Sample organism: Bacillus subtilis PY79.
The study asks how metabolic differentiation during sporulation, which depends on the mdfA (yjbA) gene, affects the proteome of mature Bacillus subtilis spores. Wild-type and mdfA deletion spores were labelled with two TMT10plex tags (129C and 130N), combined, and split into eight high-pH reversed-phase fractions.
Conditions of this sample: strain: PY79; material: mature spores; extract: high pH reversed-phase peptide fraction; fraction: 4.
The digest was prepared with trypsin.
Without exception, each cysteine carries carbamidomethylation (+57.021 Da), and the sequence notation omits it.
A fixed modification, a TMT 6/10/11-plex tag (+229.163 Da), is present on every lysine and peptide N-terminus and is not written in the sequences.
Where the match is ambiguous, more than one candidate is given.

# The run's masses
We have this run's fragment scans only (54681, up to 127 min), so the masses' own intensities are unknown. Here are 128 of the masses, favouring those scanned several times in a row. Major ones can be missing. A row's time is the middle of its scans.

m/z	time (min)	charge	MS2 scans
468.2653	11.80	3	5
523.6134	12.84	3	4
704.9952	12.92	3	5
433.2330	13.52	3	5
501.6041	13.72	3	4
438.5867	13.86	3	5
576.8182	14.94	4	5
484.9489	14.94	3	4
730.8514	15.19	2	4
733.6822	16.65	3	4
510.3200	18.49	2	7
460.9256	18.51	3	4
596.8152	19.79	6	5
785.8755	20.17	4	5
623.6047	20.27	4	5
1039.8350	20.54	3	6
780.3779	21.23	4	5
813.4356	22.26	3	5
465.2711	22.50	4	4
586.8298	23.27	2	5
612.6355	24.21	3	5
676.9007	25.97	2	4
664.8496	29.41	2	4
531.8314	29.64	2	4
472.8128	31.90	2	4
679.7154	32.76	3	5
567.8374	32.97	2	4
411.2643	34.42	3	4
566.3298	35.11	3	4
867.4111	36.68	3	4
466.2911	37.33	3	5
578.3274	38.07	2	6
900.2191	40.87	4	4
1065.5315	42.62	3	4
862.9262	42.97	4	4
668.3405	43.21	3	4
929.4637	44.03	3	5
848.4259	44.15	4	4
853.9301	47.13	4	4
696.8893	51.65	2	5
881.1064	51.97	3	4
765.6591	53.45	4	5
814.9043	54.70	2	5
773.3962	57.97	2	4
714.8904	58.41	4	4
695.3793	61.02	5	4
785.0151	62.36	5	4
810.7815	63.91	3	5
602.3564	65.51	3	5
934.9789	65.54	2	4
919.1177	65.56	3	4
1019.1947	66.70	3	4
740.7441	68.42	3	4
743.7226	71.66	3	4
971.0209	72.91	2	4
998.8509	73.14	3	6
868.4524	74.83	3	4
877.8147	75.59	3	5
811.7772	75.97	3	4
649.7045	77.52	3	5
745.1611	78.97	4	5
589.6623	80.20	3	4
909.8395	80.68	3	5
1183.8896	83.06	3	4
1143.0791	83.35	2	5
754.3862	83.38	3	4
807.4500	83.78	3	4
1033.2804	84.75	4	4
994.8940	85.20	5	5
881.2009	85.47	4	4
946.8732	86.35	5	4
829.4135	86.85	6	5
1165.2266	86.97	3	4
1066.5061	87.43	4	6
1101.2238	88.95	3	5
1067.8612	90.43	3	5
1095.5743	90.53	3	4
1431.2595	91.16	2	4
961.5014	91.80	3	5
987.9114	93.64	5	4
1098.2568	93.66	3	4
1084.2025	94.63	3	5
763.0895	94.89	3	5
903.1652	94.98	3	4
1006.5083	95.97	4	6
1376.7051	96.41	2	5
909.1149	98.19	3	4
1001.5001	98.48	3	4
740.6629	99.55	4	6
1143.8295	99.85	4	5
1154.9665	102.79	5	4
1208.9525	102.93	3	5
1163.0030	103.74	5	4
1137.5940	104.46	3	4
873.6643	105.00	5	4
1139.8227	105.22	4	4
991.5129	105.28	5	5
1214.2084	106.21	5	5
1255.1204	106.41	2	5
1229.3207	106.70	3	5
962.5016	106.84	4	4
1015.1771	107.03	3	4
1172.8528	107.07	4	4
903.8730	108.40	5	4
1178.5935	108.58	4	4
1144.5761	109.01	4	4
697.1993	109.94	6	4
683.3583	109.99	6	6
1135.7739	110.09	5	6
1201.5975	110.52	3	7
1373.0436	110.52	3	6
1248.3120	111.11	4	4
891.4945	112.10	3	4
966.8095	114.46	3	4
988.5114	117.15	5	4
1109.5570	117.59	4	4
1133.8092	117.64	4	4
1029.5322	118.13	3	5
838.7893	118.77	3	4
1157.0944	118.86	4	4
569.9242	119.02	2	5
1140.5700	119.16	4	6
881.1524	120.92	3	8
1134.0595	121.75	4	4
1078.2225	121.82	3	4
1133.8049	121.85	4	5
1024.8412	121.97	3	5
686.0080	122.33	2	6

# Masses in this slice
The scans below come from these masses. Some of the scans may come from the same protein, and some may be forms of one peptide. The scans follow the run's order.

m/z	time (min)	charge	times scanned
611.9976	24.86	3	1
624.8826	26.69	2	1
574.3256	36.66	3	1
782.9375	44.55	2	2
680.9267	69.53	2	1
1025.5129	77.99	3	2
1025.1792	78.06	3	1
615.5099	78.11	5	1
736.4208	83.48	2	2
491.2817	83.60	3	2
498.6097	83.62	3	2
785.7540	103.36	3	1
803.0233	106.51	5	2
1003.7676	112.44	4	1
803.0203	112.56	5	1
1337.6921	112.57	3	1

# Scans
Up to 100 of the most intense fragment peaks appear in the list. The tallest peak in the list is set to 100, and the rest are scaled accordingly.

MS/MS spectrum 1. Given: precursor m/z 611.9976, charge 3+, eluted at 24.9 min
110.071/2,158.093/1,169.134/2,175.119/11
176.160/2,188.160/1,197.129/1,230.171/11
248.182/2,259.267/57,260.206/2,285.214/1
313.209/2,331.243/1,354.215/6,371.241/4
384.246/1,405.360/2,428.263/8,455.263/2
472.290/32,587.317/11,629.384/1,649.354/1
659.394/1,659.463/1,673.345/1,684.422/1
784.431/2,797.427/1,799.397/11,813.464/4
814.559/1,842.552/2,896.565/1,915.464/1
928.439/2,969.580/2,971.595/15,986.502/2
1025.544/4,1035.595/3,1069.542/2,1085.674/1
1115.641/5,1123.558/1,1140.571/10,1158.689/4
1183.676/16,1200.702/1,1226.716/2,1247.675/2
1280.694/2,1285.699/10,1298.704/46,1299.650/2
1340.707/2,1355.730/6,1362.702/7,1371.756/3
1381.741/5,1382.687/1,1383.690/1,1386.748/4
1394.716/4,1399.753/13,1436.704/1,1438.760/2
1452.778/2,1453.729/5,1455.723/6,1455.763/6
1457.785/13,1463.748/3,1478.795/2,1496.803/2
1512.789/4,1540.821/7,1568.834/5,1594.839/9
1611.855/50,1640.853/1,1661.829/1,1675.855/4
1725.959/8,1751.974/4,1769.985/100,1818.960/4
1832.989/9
Peptide call: M[+15.9949]ATKEPDDTPVR
Posterior probability: 0.99
Assigned peaks: y1-NH3 = 158.093; y1 = 175.119; tag ion = 230.171; y3-NH3 = 354.215; y3 = 371.241; b2-CH4SO = 384.246; y4-NH3 = 455.263; y4 = 472.290; y5 = 587.317; b8-NH3^2 = 673.345; y7 = 799.397; b4-CH4SO = 842.552; y8 = 928.439; b5-CH4SO = 971.595; b5 = 1035.595; b7-CH4SO = 1183.676; b7 = 1247.675; y9 = 1285.699; b8-CH4SO = 1298.704; b8 = 1362.702; y10 = 1386.748; b9-CH4SO = 1399.753; y11 = 1457.785; b9 = 1463.748; b10-CH4SO = 1496.803

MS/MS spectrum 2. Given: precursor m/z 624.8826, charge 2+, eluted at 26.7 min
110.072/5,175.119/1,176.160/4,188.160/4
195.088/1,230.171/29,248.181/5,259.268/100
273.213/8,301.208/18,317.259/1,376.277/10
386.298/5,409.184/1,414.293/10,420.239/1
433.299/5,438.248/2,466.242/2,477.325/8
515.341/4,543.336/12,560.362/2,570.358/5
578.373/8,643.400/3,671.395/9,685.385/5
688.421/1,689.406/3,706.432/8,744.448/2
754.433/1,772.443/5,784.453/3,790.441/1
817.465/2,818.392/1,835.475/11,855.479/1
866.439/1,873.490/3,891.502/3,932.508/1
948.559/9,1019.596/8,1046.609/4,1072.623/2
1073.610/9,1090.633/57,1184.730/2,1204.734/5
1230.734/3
Peptide call: AIEQTTK
Posterior probability: 0.99
Assigned peaks: tag ion = 230.171; a1 = 273.213; b1 = 301.208; y1 = 376.277; a2 = 386.298; b2 = 414.293; y2 = 477.325; a3 = 515.341; b3 = 543.336; y3-H2O = 560.362; y3 = 578.373; a4 = 643.400; b4 = 671.395; y4-H2O = 688.421; y4-NH3 = 689.406; y4 = 706.432; a5 = 744.448; b5-H2O = 754.433; b5 = 772.443; y5-H2O = 817.465; y5 = 835.475; b6-H2O = 855.479; b6 = 873.490; y6 = 948.559

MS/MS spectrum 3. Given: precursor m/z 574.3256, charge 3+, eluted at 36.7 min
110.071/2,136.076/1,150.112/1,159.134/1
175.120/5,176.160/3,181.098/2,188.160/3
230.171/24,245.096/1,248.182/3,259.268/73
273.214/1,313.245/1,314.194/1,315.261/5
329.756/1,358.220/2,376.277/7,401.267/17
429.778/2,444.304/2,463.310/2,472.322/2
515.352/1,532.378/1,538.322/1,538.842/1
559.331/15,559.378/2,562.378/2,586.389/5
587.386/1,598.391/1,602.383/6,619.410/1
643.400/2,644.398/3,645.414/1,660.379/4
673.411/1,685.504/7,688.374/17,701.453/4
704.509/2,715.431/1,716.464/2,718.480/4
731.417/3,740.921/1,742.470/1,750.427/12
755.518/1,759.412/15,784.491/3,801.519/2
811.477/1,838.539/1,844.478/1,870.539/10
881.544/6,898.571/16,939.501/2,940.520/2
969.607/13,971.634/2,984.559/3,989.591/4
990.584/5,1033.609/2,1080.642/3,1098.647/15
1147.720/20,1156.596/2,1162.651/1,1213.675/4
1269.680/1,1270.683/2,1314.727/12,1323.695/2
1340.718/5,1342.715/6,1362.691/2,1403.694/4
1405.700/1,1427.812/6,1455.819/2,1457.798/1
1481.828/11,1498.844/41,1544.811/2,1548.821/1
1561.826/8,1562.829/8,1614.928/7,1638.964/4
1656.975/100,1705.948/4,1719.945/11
Peptide call: LTDEAPM[+15.9949]VSKR
Posterior probability: 0.90
Assigned peaks: y1 = 175.120; tag ion = 230.171; a1 = 315.261; b2 = 444.304; y2-NH3 = 515.352; y2 = 532.378; b3 = 559.331; y3-NH3 = 602.383; y3 = 619.410; a4 = 660.379; b4 = 688.374; y4-NH3 = 701.453; y4 = 718.480; a5 = 731.417; b5 = 759.412; y5-CH4SO = 801.519; y6-CH4SO = 898.571; b7-CH4SO = 939.501; y7-CH4SO = 969.607; y7 = 1033.609; y8-CH4SO = 1098.647; y8 = 1162.651; y9-CH4SO = 1213.675; y10-CH4SO = 1314.727

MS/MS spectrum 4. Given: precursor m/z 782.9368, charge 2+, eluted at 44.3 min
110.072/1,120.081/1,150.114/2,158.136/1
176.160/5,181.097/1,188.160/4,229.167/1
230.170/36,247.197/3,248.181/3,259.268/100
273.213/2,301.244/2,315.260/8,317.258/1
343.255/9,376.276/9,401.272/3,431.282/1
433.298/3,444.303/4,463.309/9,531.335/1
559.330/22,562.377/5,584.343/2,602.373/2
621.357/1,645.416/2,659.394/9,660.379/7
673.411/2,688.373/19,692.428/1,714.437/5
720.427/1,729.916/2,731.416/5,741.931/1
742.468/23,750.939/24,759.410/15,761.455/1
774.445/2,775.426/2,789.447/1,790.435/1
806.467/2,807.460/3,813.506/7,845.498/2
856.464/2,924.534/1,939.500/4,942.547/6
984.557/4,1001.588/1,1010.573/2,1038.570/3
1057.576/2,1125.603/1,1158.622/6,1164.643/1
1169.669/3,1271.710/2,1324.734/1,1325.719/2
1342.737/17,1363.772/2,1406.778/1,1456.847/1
Relative to scan 3, this peptide measures about 156.10 Da lighter. The peaks in common include that scan's b2, b3, b4 and b5. Shifted by that mass: that scan's y2 to 376.276 (y1 here), y3 to 463.309 (y2 here), y4 to 562.377 (y3 here).
Peptide call: LTDEAPM[+15.9949]VSK
Posterior probability: 0.99
Assigned peaks: tag ion = 230.170; a1 = 315.260; b1 = 343.255; y1 = 376.276; b2 = 444.303; y2 = 463.309; a3 = 531.335; b3 = 559.330; y3 = 562.377; y4-CH4SO = 645.416; a4 = 660.379; b4 = 688.373; a5 = 731.416; y5-CH4SO = 742.468; parent-CH4SO^2 = 750.939; b5 = 759.410; y5-NH3 = 789.447; y5 = 806.467; y6-CH4SO = 813.506; b6 = 856.464; b7-CH4SO = 939.500; y7-CH4SO = 942.547; b8-CH4SO = 1038.570; y8-CH4SO = 1057.576; b9-CH4SO = 1125.603; y9-CH4SO = 1158.622

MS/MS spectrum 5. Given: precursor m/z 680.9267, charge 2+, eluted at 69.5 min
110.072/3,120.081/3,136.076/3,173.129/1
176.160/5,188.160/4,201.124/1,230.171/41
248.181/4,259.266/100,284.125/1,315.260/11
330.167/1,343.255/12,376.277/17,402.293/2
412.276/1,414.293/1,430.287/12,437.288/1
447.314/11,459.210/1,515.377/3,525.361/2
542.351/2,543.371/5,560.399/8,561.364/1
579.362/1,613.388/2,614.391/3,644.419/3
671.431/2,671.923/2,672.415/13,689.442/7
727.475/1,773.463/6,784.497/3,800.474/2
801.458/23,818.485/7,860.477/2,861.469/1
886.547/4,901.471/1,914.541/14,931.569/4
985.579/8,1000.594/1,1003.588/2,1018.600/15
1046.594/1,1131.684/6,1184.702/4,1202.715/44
Peptide call: LSLEELAK
Posterior probability: 0.99
Assigned peaks: internal SL-CO = 173.129; internal SL = 201.124; tag ion = 230.171; a1 = 315.260; internal SLE = 330.167; b1 = 343.255; y1 = 376.277; a2 = 402.293; b2-H2O = 412.276; b2 = 430.287; y2 = 447.314; internal SLEE = 459.210; a3 = 515.377; b3-H2O = 525.361; b3 = 543.371; y3 = 560.399; a4 = 644.419; y4-H2O = 671.431; parent-H2O^2 = 671.923; b4 = 672.415; y4 = 689.442; a5 = 773.463; y5-H2O = 800.474; b5 = 801.458; y5 = 818.485; a6 = 886.547; b6 = 914.541; y6 = 931.569; b7 = 985.579; y7-H2O = 1000.594; y7 = 1018.600

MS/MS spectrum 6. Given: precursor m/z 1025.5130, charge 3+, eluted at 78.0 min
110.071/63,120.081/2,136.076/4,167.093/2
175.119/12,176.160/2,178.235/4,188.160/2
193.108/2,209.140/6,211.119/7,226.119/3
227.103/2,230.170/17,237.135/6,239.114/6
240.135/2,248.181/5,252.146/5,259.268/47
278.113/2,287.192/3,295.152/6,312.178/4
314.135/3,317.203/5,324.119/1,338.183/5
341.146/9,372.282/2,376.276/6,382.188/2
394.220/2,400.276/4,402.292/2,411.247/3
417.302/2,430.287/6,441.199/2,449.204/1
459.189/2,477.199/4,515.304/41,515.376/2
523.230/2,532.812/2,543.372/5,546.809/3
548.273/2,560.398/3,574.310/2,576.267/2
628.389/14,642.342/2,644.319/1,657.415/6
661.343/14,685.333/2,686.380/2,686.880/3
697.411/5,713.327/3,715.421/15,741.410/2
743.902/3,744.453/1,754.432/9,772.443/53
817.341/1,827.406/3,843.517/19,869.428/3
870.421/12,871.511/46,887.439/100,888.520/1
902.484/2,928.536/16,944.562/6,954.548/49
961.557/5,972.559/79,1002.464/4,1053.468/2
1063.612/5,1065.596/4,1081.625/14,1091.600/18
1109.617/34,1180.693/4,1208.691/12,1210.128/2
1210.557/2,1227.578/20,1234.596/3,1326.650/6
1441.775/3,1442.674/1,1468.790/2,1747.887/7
Peptide call: GLDISGVTHVYNFDVPQDPESYVHR selected as M+1
Posterior probability: 0.99
Assigned peaks: immonium H = 110.071; immonium F = 120.081; immonium Y = 136.076; y1 = 175.119; internal HV-CO = 209.140; internal TH-CO = 211.119; internal PQ = 226.119; internal PE = 227.103; tag ion = 230.170; internal HV = 237.135; internal TH = 239.114; internal YN = 278.113; b1 = 287.192; y2-NH3 = 295.152; y2 = 312.178; internal PES = 314.135; internal VTH = 338.183; internal PQD = 341.146; a2 = 372.282; y3-NH3 = 394.220; b2 = 400.276; y3 = 411.247; internal PESY = 477.199; b3 = 515.304; y4 = 574.310; internal PESYV = 576.267; b4 = 628.389; y5-NH3 = 644.319; y5 = 661.343; b11^2 = 686.380; b11^2 13C = 686.880; b5-H2O = 697.411; internal PESYVH = 713.327; b5 = 715.421; b6-H2O = 754.432; b6 = 772.443; a7 = 843.517; y7-H2O = 869.428; y7-NH3 = 870.421; b7 = 871.511; y7 = 887.439; a8 = 944.562; b8-H2O = 954.548; b8 = 972.559; y8 = 1002.464; a9 = 1081.625; b9-H2O = 1091.600; b9 = 1109.617; a10 = 1180.693; b10 = 1208.691; y10-NH3 = 1210.557; y10 = 1227.578; y11 = 1326.650; b14 = 1747.887

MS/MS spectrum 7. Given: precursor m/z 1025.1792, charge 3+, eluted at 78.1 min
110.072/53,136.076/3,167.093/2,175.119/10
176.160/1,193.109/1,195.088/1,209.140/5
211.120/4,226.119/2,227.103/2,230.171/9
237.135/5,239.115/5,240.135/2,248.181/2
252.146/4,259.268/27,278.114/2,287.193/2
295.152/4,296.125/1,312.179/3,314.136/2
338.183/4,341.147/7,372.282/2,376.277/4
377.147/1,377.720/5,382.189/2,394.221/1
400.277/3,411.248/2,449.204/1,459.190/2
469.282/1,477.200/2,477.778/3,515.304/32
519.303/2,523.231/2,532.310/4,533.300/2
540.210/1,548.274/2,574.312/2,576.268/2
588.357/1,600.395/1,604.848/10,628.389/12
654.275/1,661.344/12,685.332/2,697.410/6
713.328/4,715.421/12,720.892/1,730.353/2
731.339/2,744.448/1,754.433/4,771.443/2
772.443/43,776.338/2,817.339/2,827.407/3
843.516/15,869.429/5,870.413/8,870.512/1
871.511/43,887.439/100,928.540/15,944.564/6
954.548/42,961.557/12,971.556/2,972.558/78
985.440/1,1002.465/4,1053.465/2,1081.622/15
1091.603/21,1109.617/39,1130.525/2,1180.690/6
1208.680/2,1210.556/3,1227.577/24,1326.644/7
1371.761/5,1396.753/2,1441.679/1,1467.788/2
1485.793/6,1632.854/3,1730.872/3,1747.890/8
Peptide call: GLDISGVTHVYNFDVPQDPESYVHR
Posterior probability: 0.99
Assigned peaks: immonium H = 110.072; immonium Y = 136.076; y1 = 175.119; internal HV-CO = 209.140; internal TH-CO = 211.120; internal PQ = 226.119; internal PE = 227.103; tag ion = 230.171; internal HV = 237.135; internal TH = 239.115; internal YN = 278.114; b1 = 287.193; y2-NH3 = 295.152; internal PES-H2O = 296.125; y2 = 312.179; internal PES = 314.136; internal VTH = 338.183; internal PQD = 341.147; a2 = 372.282; internal NFD = 377.147; y3-NH3 = 394.221; b2 = 400.277; y3 = 411.248; internal PESY = 477.200; b3 = 515.304; internal YNFD = 540.210; y4 = 574.312; internal PESYV = 576.268; a4 = 600.395; b10^2 = 604.848; b4 = 628.389; internal PQDPES = 654.275; y5 = 661.344; b5-H2O = 697.410; internal PESYVH = 713.328; b5 = 715.421; a6 = 744.448; b6-H2O = 754.433; b6 = 772.443; a7 = 843.516; y7-H2O = 869.429; y7-NH3 = 870.413; b7 = 871.511; y7 = 887.439; a8 = 944.564; b8-H2O = 954.548; b8 = 972.558; y8-NH3 = 985.440; y8 = 1002.465; a9 = 1081.622; b9-H2O = 1091.603; b9 = 1109.617; y9 = 1130.525; a10 = 1180.690; b10 = 1208.680; y10-NH3 = 1210.556; y10 = 1227.577; y11 = 1326.644; b11 = 1371.761; y12 = 1441.679; b12-H2O = 1467.788; b12 = 1485.793; b13 = 1632.854; b14-NH3 = 1730.872; b14 = 1747.890

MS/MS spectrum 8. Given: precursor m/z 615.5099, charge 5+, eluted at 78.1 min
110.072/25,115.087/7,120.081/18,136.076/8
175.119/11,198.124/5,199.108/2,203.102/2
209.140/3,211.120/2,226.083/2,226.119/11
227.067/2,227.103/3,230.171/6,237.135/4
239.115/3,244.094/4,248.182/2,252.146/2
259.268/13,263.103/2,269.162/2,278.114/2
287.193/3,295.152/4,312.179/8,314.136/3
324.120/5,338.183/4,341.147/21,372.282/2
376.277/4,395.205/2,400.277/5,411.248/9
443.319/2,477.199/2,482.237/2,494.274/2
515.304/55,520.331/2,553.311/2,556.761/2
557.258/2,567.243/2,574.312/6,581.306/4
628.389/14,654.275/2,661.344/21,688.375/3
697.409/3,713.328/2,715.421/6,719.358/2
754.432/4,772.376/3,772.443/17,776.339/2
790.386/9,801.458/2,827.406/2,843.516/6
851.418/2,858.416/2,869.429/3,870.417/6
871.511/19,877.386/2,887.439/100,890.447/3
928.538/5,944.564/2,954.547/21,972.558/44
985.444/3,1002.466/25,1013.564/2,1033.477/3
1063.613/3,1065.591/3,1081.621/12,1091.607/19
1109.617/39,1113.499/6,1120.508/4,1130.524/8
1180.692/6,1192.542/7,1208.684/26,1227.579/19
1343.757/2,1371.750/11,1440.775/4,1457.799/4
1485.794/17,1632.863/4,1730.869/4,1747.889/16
The same neutral mass as scan 7, at another charge and at about the same time. The peaks in common include that scan's y2, y3, y4, y5, y7, y8, y9 and y10.
Peptide call: GLDISGVTHVYNFDVPQDPESYVHR
Posterior probability: 0.99
Assigned peaks: immonium H = 110.072; immonium F = 120.081; immonium Y = 136.076; y1 = 175.119; internal PQ-CO = 198.124; internal PE-CO = 199.108; internal HV-CO = 209.140; internal TH-CO = 211.120; internal PQ = 226.119; internal PE = 227.103; tag ion = 230.171; internal HV = 237.135; internal TH = 239.115; internal QD = 244.094; internal FD = 263.103; internal YN = 278.114; b1 = 287.193; y2-NH3 = 295.152; y2 = 312.179; internal PES = 314.136; internal VTH = 338.183; internal PQD = 341.147; a2 = 372.282; internal GVTH = 395.205; b2 = 400.277; y3 = 411.248; internal PESY = 477.199; b3 = 515.304; y9-H2O^2 = 556.761; y9-NH3^2 = 557.258; internal PQDPE = 567.243; y4 = 574.312; b4 = 628.389; internal PQDPES = 654.275; y5 = 661.344; b5-H2O = 697.409; internal PESYVH = 713.328; b5 = 715.421; b6-H2O = 754.432; y6-H2O = 772.376; b6 = 772.443; y6 = 790.386; a7 = 843.516; y7-H2O = 869.429; y7-NH3 = 870.417; b7 = 871.511; y7 = 887.439; a8 = 944.564; b8-H2O = 954.547; b8 = 972.558; y8-NH3 = 985.444; y8 = 1002.466; a9 = 1081.621; b9-H2O = 1091.607; b9 = 1109.617; y9-NH3 = 1113.499; y9 = 1130.524; a10 = 1180.692; b10 = 1208.684; y10 = 1227.579; a11 = 1343.757; b11 = 1371.750; a12 = 1457.799; b12 = 1485.794; b13 = 1632.863; b14-NH3 = 1730.869; b14 = 1747.889

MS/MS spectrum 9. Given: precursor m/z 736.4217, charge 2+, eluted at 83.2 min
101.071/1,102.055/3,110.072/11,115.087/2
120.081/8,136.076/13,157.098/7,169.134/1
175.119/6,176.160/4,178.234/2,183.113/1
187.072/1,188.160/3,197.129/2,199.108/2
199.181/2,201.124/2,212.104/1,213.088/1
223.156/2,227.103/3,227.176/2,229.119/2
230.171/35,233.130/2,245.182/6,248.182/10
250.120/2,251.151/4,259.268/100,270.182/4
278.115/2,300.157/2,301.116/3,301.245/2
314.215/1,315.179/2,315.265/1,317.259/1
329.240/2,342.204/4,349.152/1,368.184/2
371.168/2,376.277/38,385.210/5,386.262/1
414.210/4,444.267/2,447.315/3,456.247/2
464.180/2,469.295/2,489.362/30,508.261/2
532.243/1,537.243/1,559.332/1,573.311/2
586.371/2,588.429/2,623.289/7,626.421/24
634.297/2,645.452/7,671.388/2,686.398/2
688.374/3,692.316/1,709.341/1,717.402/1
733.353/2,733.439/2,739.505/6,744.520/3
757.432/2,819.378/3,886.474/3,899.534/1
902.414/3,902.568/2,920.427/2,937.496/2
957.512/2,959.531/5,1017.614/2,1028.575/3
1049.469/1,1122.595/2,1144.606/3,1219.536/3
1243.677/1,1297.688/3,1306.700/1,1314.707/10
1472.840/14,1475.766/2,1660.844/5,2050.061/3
Peptide call: VDELAEALNLR
Posterior probability: 0.90
Assigned peaks: immonium E = 102.055; y1 = 175.119; tag ion = 230.171; a1 = 301.245; b1 = 329.240; b2 = 444.267; b3 = 573.311; y5 = 586.371; b4 = 686.398; b5 = 757.432; b6 = 886.474; y8 = 899.534; b7 = 957.512; y9 = 1028.575

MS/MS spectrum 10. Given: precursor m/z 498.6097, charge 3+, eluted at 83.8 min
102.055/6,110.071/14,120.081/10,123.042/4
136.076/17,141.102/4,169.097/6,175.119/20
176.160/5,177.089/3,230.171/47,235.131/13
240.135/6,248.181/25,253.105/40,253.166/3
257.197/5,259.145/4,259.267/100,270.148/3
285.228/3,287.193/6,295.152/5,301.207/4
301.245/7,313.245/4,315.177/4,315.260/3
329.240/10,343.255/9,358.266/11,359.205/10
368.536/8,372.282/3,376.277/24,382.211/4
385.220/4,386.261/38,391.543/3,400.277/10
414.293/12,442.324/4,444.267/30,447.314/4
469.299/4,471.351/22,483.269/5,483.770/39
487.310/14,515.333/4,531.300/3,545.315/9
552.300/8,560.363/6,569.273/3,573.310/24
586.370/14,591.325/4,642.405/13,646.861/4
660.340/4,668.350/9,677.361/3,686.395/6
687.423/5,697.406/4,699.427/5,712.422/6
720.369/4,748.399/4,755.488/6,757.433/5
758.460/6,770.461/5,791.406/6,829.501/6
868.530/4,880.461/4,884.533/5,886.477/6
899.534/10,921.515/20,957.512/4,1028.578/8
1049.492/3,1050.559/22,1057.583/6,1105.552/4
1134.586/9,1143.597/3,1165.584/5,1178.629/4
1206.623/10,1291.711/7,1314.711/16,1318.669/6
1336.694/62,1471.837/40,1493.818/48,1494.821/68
Relative to scan 9, the neutral mass is about 21.98 Da heavier. Recurring here: scan 9's b1, b2, b3, b4, b5, y1 and y5. Shifted by that mass: that scan's y8 to 921.515, y9 to 1050.559.
Peptide call: VDELAEALNLR with a sodium ion in place of a proton (+21.982 Da); the site is not settled
Posterior probability: 0.90
Assigned peaks: immonium E = 102.055; y1 = 175.119; tag ion = 230.171; a1 = 301.245; b1 = 329.240; y3-NH3 = 385.220; b2 = 444.267; y4 = 515.333; a3 = 545.315; b3 = 573.310; y5 = 586.370; b4 = 686.395; y6-NH3 = 720.369; b5 = 757.433; y7-NH3 = 791.406; y8 = 921.515; y9 = 1050.559; y10 = 1165.584; a9 = 1178.629; b9 = 1206.623; parent = 1493.818; parent 13C = 1494.821

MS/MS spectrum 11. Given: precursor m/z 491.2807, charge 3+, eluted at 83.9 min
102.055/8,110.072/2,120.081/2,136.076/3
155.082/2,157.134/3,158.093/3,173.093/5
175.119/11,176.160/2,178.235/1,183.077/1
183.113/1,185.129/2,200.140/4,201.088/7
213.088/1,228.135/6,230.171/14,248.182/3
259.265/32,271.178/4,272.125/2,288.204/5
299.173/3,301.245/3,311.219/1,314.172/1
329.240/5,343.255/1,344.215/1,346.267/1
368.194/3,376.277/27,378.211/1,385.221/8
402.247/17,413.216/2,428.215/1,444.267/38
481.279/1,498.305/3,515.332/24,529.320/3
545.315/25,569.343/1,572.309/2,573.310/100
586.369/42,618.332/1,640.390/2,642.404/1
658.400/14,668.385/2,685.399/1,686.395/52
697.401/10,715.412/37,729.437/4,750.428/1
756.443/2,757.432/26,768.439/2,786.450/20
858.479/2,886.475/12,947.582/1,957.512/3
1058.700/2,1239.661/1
Same neutral mass as scan 9, at another charge. Recurring here: that scan's b2, b3, b4, b5, b6, b7, y1 and y5.
Peptide call: VDELAEALNLR
Posterior probability: 0.99
Assigned peaks: immonium E = 102.055; internal LA-CO = 157.134; y1-NH3 = 158.093; internal AE-CO = 173.093; y1 = 175.119; internal AE-H2O = 183.077; internal LA = 185.129; internal LN-CO = 200.140; internal AE = 201.088; internal LN = 228.135; tag ion = 230.171; y2-NH3 = 271.178; internal AEA = 272.125; y2 = 288.204; internal ALN = 299.173; a1 = 301.245; internal ELA = 314.172; b1 = 329.240; y3-NH3 = 385.221; y3 = 402.247; internal EALN = 428.215; b2 = 444.267; y4-NH3 = 498.305; y4 = 515.332; a3 = 545.315; y5-NH3 = 569.343; y10^2 = 572.309; b3 = 573.310; y5 = 586.369; a4 = 658.400; b4-H2O = 668.385; b4 = 686.395; y6-H2O = 697.401; y6 = 715.412; a5 = 729.437; b5 = 757.432; y7-H2O = 768.439; y7 = 786.450; a6 = 858.479; b6 = 886.475; b7 = 957.512

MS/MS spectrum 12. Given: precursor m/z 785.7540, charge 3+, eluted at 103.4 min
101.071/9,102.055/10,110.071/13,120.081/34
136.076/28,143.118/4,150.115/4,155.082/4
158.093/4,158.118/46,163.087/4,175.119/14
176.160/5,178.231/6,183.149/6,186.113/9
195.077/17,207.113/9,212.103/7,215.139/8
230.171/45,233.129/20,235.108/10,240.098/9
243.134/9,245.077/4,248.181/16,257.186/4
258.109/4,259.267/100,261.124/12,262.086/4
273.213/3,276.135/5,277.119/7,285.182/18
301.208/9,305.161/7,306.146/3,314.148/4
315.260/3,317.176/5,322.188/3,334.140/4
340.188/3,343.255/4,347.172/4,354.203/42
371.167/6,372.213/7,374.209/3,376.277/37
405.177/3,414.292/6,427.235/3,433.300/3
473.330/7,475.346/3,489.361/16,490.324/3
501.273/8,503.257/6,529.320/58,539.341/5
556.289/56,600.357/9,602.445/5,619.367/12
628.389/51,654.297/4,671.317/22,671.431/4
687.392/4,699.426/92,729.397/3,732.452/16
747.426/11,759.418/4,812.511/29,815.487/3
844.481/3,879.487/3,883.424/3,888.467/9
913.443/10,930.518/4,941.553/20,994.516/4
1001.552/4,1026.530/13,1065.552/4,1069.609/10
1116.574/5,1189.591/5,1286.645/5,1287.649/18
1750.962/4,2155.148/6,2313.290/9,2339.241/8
Peptide call: AIDVALEQPYLEIN[+0.9840]SFFR
Posterior probability: 0.99
Assigned peaks: immonium Q = 101.071; immonium E = 102.055; immonium F = 120.081; immonium Y = 136.076; y1-NH3 = 158.093; y1 = 175.119; tag ion = 230.171; a1 = 273.213; b1 = 301.208; y2-NH3 = 305.161; y2 = 322.188; internal PYL = 374.209; b2 = 414.292; b3 = 529.320; y4 = 556.289; b4 = 628.389; y5-NH3 = 654.297; y5 = 671.317; a5 = 671.431; b5 = 699.426; b6 = 812.511; y7 = 913.443; b7 = 941.553; y8 = 1026.530; b8 = 1069.609; y9 = 1189.591; y10 = 1286.645

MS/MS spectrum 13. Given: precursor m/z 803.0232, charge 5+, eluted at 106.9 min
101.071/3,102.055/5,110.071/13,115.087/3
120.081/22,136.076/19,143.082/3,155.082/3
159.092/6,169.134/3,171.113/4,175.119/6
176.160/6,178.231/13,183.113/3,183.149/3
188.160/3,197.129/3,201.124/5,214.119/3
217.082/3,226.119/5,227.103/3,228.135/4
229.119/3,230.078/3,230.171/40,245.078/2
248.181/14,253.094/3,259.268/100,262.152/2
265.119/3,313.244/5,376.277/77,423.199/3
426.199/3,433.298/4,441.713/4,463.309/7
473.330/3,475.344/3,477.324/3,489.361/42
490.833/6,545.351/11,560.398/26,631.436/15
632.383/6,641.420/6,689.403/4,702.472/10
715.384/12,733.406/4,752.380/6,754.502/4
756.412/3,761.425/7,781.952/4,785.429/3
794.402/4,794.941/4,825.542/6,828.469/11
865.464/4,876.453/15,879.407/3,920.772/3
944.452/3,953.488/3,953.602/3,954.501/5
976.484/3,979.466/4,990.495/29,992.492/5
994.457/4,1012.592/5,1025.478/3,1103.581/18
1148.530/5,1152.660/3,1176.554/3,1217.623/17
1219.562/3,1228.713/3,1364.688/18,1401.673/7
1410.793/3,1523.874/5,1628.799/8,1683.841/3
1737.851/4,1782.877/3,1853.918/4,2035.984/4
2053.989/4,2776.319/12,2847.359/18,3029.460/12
Peptide call: TTISEN[+0.9840]NLNFYM[+15.9949]TAAAELLEDHDAVTVVAAAIK
Posterior probability: 0.90
Assigned peaks: immonium E = 102.055; immonium H = 110.071; immonium F = 120.081; immonium Y = 136.076; internal AAA = 214.119; tag ion = 230.171; y1 = 376.277; internal HDAV = 423.199; y2 = 489.361; b3 = 545.351; y3 = 560.398; y4 = 631.436; b4 = 632.383; y5 = 702.472; b5 = 761.425; b6 = 876.453; b7 = 990.495; b8 = 1103.581; b9 = 1217.623; b10 = 1364.688; b14-CH4SO = 1782.877; b15-CH4SO = 1853.918; b17-CH4SO = 2053.989; b23-CH4SO = 2776.319; b24-CH4SO = 2847.359

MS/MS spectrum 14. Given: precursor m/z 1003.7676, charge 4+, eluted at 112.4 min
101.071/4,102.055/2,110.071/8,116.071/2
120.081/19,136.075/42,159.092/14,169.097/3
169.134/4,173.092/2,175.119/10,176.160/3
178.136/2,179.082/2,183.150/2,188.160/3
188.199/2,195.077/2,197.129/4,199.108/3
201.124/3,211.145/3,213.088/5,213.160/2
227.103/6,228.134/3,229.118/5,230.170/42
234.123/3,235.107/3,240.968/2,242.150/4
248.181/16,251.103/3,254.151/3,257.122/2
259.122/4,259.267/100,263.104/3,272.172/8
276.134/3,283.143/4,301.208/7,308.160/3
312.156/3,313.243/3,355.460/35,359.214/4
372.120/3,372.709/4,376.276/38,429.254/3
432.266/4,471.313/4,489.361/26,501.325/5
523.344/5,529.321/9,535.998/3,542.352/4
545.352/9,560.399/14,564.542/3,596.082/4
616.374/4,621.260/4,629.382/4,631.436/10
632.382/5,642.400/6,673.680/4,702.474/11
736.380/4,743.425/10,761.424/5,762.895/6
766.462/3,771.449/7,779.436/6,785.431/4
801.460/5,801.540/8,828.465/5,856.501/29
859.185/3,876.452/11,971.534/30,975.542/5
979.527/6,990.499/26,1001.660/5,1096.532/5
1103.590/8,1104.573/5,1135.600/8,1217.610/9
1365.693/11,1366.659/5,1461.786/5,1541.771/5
Against scan 13, this peptide measures about 0.96 Da heavier. Shared peaks include that scan's b6, b7, b8, y1, y2, y3, y4 and y5.
Peptide call: TTISEN[+0.9840]NLN[+0.9840]FYM[+15.9949]TAAAELLEDHDAVTVVAAAIK
Posterior probability: 0.50
Alternatives: TTISEN[+0.9840]NLNFYM[+15.9949]TAAAELLEDHDAVTVVAAAIK selected as M+1 0.35
The 1 Da shift has two readings: isotope or deamidation.
Assigned peaks (best match): immonium E = 102.055; immonium H = 110.071; immonium F = 120.081; immonium Y = 136.075; tag ion = 230.170; internal VAA = 242.150; y1 = 376.276; b2 = 432.266; y2 = 489.361; y9-NH3^2 = 542.352; b3 = 545.352; y3 = 560.399; y4 = 631.436; b4 = 632.382; y5 = 702.474; b5-H2O = 743.425; b5 = 761.424; y6 = 801.540; b6 = 876.452; b7 = 990.499; y8 = 1001.660; b8 = 1103.590; b10 = 1365.693

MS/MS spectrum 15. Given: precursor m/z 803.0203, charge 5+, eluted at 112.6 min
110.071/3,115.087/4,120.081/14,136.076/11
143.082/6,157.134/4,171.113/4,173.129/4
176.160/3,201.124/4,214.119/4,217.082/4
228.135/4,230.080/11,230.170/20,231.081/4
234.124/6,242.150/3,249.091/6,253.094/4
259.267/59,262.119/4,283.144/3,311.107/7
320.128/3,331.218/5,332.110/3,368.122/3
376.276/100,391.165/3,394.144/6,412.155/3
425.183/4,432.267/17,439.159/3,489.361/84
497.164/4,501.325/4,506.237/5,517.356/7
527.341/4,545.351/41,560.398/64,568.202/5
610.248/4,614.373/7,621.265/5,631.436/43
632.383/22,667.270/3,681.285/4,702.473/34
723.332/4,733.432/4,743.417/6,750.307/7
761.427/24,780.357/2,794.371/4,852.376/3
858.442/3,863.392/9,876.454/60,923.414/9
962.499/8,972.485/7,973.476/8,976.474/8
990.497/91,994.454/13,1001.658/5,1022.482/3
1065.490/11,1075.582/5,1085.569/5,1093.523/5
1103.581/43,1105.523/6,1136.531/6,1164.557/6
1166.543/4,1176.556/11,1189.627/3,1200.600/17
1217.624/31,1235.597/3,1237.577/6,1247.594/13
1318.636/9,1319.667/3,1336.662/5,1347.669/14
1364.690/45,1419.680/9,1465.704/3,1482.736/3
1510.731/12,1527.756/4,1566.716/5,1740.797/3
Same precursor as scan 13, but 6 min later. The peaks in common include scan 13's b8, b9, b10, y1, y2, y3, y4 and y5.
Peptide call: TTISEN[+0.9840]NLNFYM[+15.9949]TAAAELLEDHDAVTVVAAAIK
Posterior probability: 0.98
Assigned peaks: immonium H = 110.071; internal AA-CO = 115.087; immonium F = 120.081; immonium Y = 136.076; internal AA = 143.082; internal AV = 171.113; internal IS-CO = 173.129; internal IS = 201.124; internal AAA = 214.119; internal SE = 217.082; internal NL = 228.135; tag ion = 230.170; internal M[+15.9949]T-H2O = 231.081; internal NF-CO = 234.124; internal VAA = 242.150; internal M[+15.9949]T = 249.091; internal DH = 253.094; internal NF = 262.119; internal YM[+15.9949] = 311.107; internal M[+15.9949]TA = 320.128; b1 = 331.218; internal SEN[+0.9840] = 332.110; internal DHD = 368.122; y1 = 376.276; internal M[+15.9949]TAA = 391.165; internal YM[+15.9949]T-H2O = 394.144; internal YM[+15.9949]T = 412.155; internal NFY = 425.183; b2 = 432.267; internal DHDA = 439.159; y2 = 489.361; internal EDHD = 497.164; a3 = 517.356; b3-H2O = 527.341; b3 = 545.351; y3 = 560.398; b4-H2O = 614.373; y4 = 631.436; b4 = 632.383; y5 = 702.473; a5 = 733.432; b5-H2O = 743.417; b5 = 761.427; b6-H2O = 858.442; b6 = 876.454; a7 = 962.499; b7-H2O = 972.485; b7-NH3 = 973.476; b7 = 990.497; y8 = 1001.658; a8 = 1075.582; b8-H2O = 1085.569; b8 = 1103.581; a9 = 1189.627; b9-NH3 = 1200.600; b9 = 1217.624; b10-NH3 = 1347.669; b10 = 1364.690; b11-NH3 = 1510.731; b11 = 1527.756

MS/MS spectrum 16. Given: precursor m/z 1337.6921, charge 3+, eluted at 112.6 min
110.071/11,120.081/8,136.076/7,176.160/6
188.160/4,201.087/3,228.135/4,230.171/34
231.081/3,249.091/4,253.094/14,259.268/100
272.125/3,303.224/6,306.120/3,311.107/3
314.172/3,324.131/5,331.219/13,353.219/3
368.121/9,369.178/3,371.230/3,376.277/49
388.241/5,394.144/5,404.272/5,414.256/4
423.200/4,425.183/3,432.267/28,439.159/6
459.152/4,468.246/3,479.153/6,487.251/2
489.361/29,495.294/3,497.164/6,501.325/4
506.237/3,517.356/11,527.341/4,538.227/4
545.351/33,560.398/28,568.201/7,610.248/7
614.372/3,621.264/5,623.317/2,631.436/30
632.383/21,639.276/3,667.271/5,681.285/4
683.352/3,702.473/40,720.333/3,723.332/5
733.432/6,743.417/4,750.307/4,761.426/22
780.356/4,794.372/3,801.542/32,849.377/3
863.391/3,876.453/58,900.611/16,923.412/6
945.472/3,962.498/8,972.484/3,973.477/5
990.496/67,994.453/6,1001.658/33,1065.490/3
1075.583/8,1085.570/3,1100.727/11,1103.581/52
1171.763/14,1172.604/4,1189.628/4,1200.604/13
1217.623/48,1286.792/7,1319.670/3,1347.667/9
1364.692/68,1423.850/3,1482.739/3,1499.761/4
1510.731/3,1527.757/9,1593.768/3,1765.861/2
The same neutral mass as scan 15, at another charge and at about the same time. Shared peaks include scan 15's b10, b11, y1, y2, y3, y4, y5 and y8.
Peptide call: TTISEN[+0.9840]NLNFYM[+15.9949]TAAAELLEDHDAVTVVAAAIK
Posterior probability: 0.98
Assigned peaks: immonium H = 110.071; immonium F = 120.081; immonium Y = 136.076; internal AE = 201.087; internal NL = 228.135; tag ion = 230.171; internal M[+15.9949]T-H2O = 231.081; internal M[+15.9949]T = 249.091; internal DH = 253.094; internal AAE = 272.125; a1 = 303.224; internal YM[+15.9949] = 311.107; internal AEL = 314.172; internal HDA = 324.131; b1 = 331.219; internal DHD = 368.121; internal AVTV = 371.230; y1 = 376.277; a2 = 404.272; b2-H2O = 414.256; internal HDAV = 423.200; internal NFY = 425.183; b2 = 432.267; internal DHDA = 439.159; y2 = 489.361; internal EDHD = 497.164; a3 = 517.356; b3-H2O = 527.341; b3 = 545.351; y3 = 560.398; b4-H2O = 614.372; y4 = 631.436; b4 = 632.383; y5 = 702.473; a5 = 733.432; b5-H2O = 743.417; b5 = 761.426; y6 = 801.542; b6 = 876.453; y7 = 900.611; a7 = 962.498; b7-H2O = 972.484; b7-NH3 = 973.477; b7 = 990.496; y8 = 1001.658; a8 = 1075.583; b8-H2O = 1085.570; y9 = 1100.727; b8 = 1103.581; y10 = 1171.763; a9 = 1189.628; b9-NH3 = 1200.604; b9 = 1217.623; y11 = 1286.792; b10-NH3 = 1347.667; b10 = 1364.692; y12 = 1423.850; a11 = 1499.761; b11-NH3 = 1510.731; b11 = 1527.757

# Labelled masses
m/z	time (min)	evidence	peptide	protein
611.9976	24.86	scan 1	M[+15.9949]ATKEPDDTPVR	cshA
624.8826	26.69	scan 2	AIEQTTK	cshA
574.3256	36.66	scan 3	LTDEAPM[+15.9949]VSKR	cshA
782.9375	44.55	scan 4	LTDEAPM[+15.9949]VSK	cshA
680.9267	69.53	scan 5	LSLEELAK	cah
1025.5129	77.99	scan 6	GLDISGVTHVYNFDVPQDPESYVHR selected as M+1	cshA
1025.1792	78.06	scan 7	GLDISGVTHVYNFDVPQDPESYVHR	cshA
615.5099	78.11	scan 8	GLDISGVTHVYNFDVPQDPESYVHR	cshA
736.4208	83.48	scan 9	VDELAEALNLR	cshA
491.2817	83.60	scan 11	VDELAEALNLR	cshA
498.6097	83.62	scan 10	VDELAEALNLR and a sodium ion in place of a proton (+21.982 Da), position not fixed by the fragments	cshA
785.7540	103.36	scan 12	AIDVALEQPYLEIN[+0.9840]SFFR	cah
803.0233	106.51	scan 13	TTISEN[+0.9840]NLNFYM[+15.9949]TAAAELLEDHDAVTVVAAAIK	cshA
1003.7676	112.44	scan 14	TTISEN[+0.9840]NLN[+0.9840]FYM[+15.9949]TAAAELLEDHDAVTVVAAAIK (uncertain)	cshA
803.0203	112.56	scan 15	TTISEN[+0.9840]NLNFYM[+15.9949]TAAAELLEDHDAVTVVAAAIK	cshA
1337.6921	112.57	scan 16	TTISEN[+0.9840]NLNFYM[+15.9949]TAAAELLEDHDAVTVVAAAIK	cshA

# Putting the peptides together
- Scans 1, 2, 3, 4, 6, 7, 8, 9, 10, 11, 13, 14, 15 and 16: 7 peptides of DEAD-box ATP-dependent RNA helicase CshA (cshA, P96614). These scans cover residues 254-264, 304-328, 355-361 and 389-444 of its 494 residues.
- Scans 5 and 12: 2 peptides of Cephalosporin-C deacetylase (cah, P94388). These scans cover residues 30-37 and 213-230 of its 318 residues.